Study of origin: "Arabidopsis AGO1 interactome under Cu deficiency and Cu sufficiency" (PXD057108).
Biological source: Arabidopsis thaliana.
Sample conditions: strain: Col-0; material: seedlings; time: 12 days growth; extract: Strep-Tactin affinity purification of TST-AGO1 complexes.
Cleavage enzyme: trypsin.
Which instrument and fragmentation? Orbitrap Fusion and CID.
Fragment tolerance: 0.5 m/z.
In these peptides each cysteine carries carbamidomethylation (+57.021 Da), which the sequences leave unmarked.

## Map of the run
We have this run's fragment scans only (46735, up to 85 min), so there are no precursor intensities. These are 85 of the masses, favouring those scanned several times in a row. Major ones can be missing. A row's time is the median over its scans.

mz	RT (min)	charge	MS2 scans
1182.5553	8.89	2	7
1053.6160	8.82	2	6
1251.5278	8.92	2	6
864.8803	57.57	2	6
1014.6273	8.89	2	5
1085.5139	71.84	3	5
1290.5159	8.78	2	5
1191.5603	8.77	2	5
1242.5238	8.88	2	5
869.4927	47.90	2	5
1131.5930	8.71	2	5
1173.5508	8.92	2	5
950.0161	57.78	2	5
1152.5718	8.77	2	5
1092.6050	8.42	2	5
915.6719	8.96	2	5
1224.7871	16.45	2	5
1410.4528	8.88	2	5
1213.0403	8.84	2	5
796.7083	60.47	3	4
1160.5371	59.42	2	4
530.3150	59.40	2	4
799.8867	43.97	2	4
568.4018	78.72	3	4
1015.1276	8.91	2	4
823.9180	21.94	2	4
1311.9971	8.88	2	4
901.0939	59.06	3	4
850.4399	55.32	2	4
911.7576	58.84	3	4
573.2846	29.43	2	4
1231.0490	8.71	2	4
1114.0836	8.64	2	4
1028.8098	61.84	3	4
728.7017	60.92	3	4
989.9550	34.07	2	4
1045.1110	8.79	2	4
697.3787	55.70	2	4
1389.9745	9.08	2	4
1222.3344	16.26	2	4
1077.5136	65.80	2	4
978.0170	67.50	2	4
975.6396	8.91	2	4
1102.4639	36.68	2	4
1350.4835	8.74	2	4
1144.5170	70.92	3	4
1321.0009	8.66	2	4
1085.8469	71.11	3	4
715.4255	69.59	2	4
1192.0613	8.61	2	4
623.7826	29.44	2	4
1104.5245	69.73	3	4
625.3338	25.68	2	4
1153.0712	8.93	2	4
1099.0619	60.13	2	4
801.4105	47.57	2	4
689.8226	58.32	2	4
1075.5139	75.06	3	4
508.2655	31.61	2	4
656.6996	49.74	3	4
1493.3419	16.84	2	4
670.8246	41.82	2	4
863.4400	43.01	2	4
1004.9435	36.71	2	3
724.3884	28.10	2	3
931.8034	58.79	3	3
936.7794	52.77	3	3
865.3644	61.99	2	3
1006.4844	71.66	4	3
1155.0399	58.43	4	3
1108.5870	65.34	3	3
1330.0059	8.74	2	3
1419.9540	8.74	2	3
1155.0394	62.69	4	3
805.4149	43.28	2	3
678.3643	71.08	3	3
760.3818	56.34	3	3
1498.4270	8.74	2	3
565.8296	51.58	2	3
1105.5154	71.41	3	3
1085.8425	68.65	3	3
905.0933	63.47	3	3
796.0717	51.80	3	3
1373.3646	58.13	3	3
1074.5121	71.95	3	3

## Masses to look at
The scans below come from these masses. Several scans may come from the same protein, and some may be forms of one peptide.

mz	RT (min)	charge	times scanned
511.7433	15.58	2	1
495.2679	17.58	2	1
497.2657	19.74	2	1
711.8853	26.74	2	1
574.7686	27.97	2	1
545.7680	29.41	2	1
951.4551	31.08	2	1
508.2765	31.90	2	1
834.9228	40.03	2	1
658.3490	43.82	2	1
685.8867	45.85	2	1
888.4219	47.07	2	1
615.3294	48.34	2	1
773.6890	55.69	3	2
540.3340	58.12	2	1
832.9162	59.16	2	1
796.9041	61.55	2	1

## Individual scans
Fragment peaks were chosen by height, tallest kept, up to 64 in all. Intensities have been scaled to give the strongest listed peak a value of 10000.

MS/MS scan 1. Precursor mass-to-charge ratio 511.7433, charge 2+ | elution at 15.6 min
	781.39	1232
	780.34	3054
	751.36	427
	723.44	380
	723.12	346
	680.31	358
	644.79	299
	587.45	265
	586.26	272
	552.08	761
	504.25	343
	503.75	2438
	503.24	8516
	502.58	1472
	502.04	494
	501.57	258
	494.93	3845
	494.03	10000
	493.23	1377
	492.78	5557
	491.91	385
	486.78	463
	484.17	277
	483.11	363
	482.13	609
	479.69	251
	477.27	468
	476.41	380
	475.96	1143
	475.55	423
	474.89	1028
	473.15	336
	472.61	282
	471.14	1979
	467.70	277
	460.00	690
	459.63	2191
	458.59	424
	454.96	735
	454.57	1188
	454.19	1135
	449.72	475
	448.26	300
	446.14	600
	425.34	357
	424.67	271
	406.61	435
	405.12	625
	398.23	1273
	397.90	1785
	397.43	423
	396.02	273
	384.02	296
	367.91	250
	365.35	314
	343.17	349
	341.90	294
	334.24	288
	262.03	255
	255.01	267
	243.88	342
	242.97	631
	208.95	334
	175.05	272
ID: NQGHDQAPR (confident)
Peak identities:
175.05	y1
242.97	b2
255.01	y2-NH3
343.17	y3
454.19	y4-NH3
454.57	y8^2
471.14	y4
502.58	p-H2O^2
552.08	b5
586.26	y5
680.31	b6
780.34	y7
781.39	y7+i

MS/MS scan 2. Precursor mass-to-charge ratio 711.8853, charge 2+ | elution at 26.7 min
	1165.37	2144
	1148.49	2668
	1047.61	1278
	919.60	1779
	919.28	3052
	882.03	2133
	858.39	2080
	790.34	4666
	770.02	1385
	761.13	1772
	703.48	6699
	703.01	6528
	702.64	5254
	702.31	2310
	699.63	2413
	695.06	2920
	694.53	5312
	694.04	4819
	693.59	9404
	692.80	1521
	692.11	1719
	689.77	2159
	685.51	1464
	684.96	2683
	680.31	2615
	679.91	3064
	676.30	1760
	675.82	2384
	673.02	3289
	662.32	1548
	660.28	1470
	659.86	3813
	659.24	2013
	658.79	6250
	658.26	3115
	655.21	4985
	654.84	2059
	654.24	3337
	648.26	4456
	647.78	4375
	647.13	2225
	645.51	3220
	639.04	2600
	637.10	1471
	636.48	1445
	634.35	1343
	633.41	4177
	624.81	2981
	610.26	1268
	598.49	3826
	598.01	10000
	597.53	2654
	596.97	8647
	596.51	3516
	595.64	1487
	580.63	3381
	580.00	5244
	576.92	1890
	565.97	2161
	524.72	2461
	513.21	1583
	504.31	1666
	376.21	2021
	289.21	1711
ID: LFDKNGDGSITKK (confident)
Peak identities:
376.21	y3 or b3
504.31	b4
633.41	y6
634.35	y6+i
639.04	b12^2
655.21	y12^2
703.01	p-H2O^2
790.34	b7
919.28	y9
1047.61	y10 or b10
1148.49	b11

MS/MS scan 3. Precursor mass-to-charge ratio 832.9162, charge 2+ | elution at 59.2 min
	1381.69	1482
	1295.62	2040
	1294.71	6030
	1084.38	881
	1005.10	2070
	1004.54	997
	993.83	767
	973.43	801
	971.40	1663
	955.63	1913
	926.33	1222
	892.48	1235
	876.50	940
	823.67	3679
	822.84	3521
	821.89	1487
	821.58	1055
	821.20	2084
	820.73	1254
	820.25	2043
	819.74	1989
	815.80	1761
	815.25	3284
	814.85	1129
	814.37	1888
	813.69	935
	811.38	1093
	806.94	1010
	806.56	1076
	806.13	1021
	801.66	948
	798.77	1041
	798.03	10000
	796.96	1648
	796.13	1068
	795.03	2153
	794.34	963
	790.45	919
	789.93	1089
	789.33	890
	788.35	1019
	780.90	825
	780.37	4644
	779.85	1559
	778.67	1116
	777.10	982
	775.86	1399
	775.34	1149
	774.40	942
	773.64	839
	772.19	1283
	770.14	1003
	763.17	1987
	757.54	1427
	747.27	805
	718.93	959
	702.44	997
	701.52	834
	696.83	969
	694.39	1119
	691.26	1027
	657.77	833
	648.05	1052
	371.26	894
ID: SPVSPIIEDSVFSCK (fairly confident)
Peak identities:
371.26	b4
648.05	y11^2
694.39	b7
780.37	y14-H2O^2
971.40	y8
1084.38	y9
1294.71	y11
1295.62	y11+i
1381.69	y12

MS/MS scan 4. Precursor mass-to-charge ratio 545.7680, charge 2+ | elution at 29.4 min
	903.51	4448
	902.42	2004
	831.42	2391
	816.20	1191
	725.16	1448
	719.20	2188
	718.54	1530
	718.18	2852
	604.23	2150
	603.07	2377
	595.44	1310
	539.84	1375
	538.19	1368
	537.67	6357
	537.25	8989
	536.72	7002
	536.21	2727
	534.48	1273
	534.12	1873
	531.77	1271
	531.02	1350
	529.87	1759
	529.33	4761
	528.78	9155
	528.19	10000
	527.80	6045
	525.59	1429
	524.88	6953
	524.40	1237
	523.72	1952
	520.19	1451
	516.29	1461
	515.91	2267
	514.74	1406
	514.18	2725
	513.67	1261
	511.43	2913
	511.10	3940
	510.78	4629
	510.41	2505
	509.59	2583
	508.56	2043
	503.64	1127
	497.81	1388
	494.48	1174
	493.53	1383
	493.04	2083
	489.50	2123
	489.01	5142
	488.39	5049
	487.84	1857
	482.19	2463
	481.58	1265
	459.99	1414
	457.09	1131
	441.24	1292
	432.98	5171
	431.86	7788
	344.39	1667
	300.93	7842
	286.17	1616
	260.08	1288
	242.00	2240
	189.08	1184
ID: STALDPTEEK (fairly confident)
Peak identities:
189.08	b2
242.00	b3-H2O
260.08	b3
536.72	p-H2O^2
603.07	y5
718.18	y6
831.42	y7
902.42	y8

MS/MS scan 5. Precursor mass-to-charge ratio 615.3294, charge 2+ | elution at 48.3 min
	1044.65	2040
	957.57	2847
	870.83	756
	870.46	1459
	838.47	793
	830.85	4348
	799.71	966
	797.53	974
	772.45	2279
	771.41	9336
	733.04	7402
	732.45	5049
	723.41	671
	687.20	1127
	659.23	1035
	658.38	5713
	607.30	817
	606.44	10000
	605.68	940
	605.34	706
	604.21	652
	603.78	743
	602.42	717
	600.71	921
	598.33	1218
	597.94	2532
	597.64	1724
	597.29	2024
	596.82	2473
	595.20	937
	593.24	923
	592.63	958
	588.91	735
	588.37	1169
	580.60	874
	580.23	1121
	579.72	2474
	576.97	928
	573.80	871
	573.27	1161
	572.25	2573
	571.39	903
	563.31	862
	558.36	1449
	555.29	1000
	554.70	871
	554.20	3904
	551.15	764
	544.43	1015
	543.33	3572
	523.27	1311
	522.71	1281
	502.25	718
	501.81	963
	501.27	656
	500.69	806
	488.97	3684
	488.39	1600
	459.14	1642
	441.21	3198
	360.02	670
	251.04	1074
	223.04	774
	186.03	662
ID: NASSVLDPLSAR (confident)
Peak identities:
186.03	b2
360.02	b4
441.21	b5-H2O
459.14	b5
543.33	y5
544.43	y5+i
554.20	b6-H2O
558.36	y11^2
572.25	b6
573.27	b6+i
606.44	p-H2O^2
658.38	y6
659.23	y6+i
687.20	b7
771.41	y7
772.45	y7+i
870.46	y8
957.57	y9
1044.65	y10

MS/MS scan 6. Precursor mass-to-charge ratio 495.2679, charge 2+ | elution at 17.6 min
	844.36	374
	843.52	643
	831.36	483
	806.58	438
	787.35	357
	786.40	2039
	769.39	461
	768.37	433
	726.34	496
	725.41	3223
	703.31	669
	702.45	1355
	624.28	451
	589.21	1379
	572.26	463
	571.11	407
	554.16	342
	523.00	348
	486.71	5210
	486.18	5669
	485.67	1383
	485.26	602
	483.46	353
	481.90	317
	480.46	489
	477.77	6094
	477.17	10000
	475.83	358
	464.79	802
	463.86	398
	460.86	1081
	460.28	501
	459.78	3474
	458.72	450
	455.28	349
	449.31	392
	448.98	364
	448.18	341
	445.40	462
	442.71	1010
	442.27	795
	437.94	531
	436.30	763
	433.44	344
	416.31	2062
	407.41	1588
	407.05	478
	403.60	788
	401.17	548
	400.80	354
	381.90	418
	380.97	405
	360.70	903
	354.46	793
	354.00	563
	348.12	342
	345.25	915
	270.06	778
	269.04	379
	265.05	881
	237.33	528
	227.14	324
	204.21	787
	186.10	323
ID: ASELQKEGK (confident)
Peak identities:
186.10	y2-H2O
204.21	y2
270.06	b3-H2O
401.17	b4
407.41	y7-H2O^2
416.31	y7^2
459.78	y8^2
486.18	p-H2O^2
572.26	y5-NH3
589.21	y5
702.45	y6
703.31	y6+i
768.37	b7-H2O
769.39	b7-NH3
786.40	b7
787.35	b7+i
831.36	y7
843.52	b8
844.36	b8+i

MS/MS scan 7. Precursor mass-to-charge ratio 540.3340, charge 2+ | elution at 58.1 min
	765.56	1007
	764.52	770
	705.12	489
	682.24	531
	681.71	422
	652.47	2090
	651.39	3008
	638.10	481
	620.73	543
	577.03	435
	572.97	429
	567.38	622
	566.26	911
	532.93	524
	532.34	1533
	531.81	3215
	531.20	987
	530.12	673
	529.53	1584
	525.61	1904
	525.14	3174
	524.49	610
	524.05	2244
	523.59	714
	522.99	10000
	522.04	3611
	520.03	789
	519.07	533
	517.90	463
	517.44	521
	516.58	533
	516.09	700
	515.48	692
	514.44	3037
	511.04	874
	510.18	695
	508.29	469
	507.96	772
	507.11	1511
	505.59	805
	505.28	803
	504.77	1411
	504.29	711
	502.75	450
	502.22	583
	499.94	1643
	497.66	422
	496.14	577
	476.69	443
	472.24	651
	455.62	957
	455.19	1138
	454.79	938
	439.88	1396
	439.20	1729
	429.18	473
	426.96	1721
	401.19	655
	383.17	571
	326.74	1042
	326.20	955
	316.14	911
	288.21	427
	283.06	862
ID: SDILHIILR (confident)
Peak identities:
316.14	b3
326.20	y5^2
429.18	b4
514.44	y4
515.48	y4+i
531.20	p-H2O^2
566.26	b5
651.39	y5

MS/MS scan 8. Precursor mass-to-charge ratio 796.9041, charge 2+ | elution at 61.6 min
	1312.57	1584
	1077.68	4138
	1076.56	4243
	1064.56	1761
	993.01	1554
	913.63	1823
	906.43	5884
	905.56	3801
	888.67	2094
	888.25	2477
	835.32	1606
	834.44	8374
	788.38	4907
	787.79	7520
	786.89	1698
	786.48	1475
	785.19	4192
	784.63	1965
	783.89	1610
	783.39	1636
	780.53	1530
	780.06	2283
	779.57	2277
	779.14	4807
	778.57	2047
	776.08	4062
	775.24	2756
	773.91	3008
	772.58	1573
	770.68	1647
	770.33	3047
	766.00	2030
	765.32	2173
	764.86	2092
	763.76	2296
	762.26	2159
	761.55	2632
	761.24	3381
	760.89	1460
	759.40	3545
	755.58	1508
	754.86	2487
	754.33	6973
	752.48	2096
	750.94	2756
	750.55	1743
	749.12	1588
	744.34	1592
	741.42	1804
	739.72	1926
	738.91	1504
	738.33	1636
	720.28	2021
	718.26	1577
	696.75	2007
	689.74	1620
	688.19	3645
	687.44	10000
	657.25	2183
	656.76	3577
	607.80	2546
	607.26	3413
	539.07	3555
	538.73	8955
ID: SIEEASAAFPCLLGK (fairly confident)
Peak identities:
687.44	y6
741.42	b8-H2O
759.40	b8
787.79	p-H2O^2
834.44	y7
835.32	y7+i
905.56	y8
906.43	b9

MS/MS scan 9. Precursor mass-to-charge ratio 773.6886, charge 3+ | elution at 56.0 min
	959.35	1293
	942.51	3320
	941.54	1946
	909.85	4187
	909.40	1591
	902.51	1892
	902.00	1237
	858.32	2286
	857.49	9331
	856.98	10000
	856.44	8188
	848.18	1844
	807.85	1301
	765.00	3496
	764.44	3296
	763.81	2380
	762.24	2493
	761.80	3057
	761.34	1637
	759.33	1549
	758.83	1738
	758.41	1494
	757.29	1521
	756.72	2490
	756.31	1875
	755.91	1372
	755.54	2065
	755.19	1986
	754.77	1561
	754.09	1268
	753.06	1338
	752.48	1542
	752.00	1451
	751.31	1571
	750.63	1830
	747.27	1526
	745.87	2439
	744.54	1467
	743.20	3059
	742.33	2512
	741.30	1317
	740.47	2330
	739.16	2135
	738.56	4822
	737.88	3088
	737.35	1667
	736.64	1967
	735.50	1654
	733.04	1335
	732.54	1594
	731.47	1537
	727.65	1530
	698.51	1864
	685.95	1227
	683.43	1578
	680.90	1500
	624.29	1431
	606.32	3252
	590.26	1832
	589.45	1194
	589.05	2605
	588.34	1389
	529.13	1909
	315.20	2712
ID: no reliable match

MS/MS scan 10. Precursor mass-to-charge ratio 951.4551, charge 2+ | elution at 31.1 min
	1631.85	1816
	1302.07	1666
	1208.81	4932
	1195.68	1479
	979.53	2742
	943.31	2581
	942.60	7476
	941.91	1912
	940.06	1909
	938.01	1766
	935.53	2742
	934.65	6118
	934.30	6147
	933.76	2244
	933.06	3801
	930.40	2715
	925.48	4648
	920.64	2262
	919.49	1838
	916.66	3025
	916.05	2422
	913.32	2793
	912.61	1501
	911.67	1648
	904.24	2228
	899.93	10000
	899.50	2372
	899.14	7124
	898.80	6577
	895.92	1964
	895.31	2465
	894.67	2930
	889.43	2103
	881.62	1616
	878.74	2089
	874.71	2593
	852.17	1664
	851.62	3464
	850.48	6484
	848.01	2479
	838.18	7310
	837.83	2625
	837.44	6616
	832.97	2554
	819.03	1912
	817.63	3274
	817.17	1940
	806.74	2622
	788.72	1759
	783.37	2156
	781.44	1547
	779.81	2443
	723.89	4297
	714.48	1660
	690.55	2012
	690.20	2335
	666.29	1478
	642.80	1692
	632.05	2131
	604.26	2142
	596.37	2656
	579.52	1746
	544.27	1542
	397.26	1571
ID: SGSISFDTEKPGHTGEPR (fairly confident)
Peak identities:
579.52	b6
666.29	a7
850.48	y8
851.62	y8+i
942.60	p-H2O^2
1208.81	y11

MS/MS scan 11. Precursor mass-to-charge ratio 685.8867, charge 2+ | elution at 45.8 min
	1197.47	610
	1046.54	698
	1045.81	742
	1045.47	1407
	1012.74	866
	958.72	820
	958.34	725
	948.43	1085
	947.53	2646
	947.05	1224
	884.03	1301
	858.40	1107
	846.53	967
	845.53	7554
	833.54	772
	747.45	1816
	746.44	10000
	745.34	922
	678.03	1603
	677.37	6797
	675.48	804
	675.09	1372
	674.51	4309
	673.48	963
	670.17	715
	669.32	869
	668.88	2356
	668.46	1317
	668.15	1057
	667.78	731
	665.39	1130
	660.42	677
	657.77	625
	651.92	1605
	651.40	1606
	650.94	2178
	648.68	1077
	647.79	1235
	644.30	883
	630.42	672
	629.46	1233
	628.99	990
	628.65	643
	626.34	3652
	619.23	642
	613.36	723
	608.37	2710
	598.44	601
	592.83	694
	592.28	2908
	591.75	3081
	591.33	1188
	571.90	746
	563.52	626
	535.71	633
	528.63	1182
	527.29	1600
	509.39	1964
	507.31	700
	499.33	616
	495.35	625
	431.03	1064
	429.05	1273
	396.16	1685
ID: STLGPSAANLQLAK (leaning)
Peak identities:
591.75	y12^2
668.46	y6-H2O
677.37	p-H2O^2
1012.74	y10

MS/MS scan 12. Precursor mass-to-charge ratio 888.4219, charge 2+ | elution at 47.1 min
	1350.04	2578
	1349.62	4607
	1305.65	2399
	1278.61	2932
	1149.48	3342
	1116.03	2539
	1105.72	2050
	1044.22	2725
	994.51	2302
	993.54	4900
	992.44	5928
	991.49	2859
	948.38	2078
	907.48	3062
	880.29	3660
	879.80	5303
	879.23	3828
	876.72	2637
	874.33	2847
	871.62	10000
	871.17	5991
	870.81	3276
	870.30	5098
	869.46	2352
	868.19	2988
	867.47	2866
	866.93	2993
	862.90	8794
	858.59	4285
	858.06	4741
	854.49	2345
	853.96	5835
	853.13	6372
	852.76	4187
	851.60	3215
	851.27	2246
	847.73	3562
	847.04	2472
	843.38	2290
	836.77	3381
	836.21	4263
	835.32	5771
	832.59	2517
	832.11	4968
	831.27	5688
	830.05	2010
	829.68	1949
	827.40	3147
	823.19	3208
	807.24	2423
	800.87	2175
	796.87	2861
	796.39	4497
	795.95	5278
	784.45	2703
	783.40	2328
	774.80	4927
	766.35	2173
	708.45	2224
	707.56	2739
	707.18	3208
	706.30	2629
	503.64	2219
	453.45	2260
ID: GNSVADNGLLENSMAQR (tentative)
Peak identities:
706.30	y6
835.32	y7
879.80	p-H2O^2
948.38	y8

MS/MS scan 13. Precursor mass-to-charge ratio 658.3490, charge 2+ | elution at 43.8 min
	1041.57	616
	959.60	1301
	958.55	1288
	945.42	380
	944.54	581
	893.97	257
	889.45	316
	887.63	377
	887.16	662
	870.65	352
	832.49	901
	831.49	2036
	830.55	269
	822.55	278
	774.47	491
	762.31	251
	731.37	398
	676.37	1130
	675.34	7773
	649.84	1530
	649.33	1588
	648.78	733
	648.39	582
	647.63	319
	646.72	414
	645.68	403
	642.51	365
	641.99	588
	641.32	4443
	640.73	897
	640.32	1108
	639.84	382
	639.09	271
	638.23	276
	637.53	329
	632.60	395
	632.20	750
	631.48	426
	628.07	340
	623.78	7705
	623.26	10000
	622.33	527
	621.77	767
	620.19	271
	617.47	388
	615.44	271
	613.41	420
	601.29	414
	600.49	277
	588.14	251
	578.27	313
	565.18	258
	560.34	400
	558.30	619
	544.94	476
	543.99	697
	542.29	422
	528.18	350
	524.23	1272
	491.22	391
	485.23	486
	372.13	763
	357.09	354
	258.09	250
ID: EIEIGVPSSTQR (confident)
Peak identities:
372.13	b3
485.23	b4
491.22	y4
524.23	b5-H2O
542.29	b5
560.34	y5-H2O
578.27	y5
613.41	a6
623.26	b6-H2O
641.32	b6
649.33	p-H2O^2
675.34	y6
676.37	y6+i
774.47	y7
831.49	y8
832.49	y8+i
944.54	y9
945.42	y9+i

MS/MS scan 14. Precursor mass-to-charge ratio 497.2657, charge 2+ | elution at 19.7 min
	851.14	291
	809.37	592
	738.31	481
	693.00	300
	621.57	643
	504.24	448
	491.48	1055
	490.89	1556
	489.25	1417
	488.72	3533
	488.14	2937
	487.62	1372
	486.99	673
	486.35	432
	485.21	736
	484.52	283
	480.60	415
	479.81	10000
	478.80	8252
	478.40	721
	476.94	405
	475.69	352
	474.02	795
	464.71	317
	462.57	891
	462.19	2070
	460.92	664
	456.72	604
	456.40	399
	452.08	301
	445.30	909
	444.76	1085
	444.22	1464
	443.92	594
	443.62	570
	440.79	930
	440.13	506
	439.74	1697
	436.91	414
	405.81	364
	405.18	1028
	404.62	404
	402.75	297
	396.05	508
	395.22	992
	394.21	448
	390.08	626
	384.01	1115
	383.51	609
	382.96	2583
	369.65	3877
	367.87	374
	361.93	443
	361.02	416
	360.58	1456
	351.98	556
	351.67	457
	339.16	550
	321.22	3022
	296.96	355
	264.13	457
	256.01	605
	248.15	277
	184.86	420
ID: LAAPHGSANR (confident)
Peak identities:
321.22	y6^2
369.65	y7^2
405.18	y8^2
462.19	a5
488.72	p-H2O^2
504.24	y5
738.31	y7
809.37	y8

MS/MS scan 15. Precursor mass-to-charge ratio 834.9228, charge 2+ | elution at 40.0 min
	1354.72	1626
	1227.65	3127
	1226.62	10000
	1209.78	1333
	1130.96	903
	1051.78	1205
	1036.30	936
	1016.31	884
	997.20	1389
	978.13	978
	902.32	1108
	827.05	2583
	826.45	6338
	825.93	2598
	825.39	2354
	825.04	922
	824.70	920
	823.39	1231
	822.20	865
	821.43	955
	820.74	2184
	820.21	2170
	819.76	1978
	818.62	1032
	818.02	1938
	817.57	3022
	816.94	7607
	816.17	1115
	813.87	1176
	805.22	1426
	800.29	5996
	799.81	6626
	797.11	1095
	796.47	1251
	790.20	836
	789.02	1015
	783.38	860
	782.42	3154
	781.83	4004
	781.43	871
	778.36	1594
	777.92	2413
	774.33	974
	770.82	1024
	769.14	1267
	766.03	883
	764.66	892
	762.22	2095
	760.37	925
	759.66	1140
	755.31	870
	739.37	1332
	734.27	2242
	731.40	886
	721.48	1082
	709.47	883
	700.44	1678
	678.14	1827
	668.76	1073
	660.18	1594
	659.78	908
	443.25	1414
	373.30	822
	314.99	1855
ID: NSLQPLNSFHTGPEK (confident)
Peak identities:
314.99	b3
373.30	y3
443.25	b4
678.14	y12^2
777.92	y14^2
825.93	p-H2O^2
902.32	y8
1016.31	y9
1226.62	y11
1227.65	y11+i
1354.72	y12

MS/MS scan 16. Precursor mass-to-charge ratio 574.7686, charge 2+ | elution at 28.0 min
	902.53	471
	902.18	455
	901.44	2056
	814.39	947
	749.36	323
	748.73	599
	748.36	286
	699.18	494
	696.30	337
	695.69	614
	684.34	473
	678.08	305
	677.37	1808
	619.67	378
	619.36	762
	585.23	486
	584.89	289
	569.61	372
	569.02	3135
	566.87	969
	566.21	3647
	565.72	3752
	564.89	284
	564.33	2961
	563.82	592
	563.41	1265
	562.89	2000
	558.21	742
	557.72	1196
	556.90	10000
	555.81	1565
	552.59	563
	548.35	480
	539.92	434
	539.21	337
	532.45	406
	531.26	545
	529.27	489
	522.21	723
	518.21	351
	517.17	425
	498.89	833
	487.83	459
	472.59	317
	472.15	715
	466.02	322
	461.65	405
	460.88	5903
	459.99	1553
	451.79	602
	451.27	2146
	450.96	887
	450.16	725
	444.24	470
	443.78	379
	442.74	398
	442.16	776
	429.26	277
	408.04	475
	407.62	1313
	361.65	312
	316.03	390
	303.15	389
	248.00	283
ID: SCSHLNFQR (confident)
Peak identities:
248.00	b2
303.15	y2
407.62	y6^2
450.16	y3
451.27	y7^2
472.15	b4
564.33	y4
565.72	p-H2O^2
585.23	b5
677.37	y5
699.18	b6
814.39	y6
901.44	y7

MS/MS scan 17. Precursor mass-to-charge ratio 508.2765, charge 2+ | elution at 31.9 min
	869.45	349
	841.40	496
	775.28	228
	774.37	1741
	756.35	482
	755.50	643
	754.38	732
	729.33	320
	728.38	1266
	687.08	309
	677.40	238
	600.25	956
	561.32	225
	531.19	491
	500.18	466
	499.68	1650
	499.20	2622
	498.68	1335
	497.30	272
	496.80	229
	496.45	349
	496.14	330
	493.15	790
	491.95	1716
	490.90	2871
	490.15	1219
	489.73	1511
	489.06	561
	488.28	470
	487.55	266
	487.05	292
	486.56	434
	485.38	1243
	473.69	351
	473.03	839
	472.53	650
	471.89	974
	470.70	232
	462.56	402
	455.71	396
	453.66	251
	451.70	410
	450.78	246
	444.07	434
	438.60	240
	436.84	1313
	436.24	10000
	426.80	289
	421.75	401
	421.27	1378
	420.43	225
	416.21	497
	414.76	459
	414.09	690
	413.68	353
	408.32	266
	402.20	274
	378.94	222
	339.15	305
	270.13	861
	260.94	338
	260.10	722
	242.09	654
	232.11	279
ID: SSIQDPQLK (confident)
Peak identities:
270.13	b3-H2O
416.21	b4
421.27	y7^2
485.38	y4
486.56	y4+i
499.20	p-H2O^2
531.19	b5
600.25	y5
728.38	y6
729.33	y6+i
869.45	b8

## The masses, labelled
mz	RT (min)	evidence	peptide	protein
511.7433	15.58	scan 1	NQGHDQAPR	CML12
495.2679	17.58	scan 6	ASELQKEGK	GGAT1 (or a close relative)
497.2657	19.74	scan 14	LAAPHGSANR	a variant or close relative of F13G24.180
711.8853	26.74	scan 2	LFDKNGDGSITKK	CML12
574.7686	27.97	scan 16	SCSHLNFQR	At3g15680 (Q9LW11)
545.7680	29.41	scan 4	STALDPTEEK	F13G24.180
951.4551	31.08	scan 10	SGSISFDTEKPGHTGEPR	hypothetical protein (A0A7G2F177)
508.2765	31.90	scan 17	SSIQDPQLK	Protein BONZAI 1 (A0A5S9YGD6)
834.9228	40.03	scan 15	NSLQPLNSFHTGPEK	F13G24.180
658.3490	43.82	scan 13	EIEIGVPSSTQR	CIP111
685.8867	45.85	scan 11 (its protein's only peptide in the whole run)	STLGPSAANLQLAK (uncertain)	Gb|AAD20392.1 (Q9FGE0), if the peptide is right (rests on one peptide)
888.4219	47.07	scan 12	GNSVADNGLLENSMAQR (uncertain)	F13G24.180, if the peptide is right
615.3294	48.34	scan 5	NASSVLDPLSAR	Protein BONZAI 1 (A0A5S9YGD6)
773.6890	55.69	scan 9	no label	-
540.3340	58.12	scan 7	SDILHIILR	CIP111
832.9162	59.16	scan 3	SPVSPIIEDSVFSCK	CIP111
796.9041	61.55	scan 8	SIEEASAAFPCLLGK	CIP111

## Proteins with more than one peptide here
- Scans 1 and 2: 2 peptides of Calmodulin-like protein 12 (CML12, P25071). These scans cover residues 19-31 and 76-84 of its 324 residues.
- Scans 3, 7, 8 and 13: 4 peptides of Calmodulin-interacting protein 111 (CIP111, Q9LET7). These scans cover residues 46-60, 256-270 and 546-566 of its 1022 residues.
- Scans 4, 14 and 15: 3 peptides of Dentin sialophosphoprotein-like protein (F13G24.180, Q9SD86) or of its close relatives. Scan 12 may belong here too.
- Scans 5 and 17: 2 peptides of Protein BONZAI 1 (C24_LOCUS26319, A0A5S9YGD6). These scans cover residues 226-237 and 310-318 of its 1350 residues.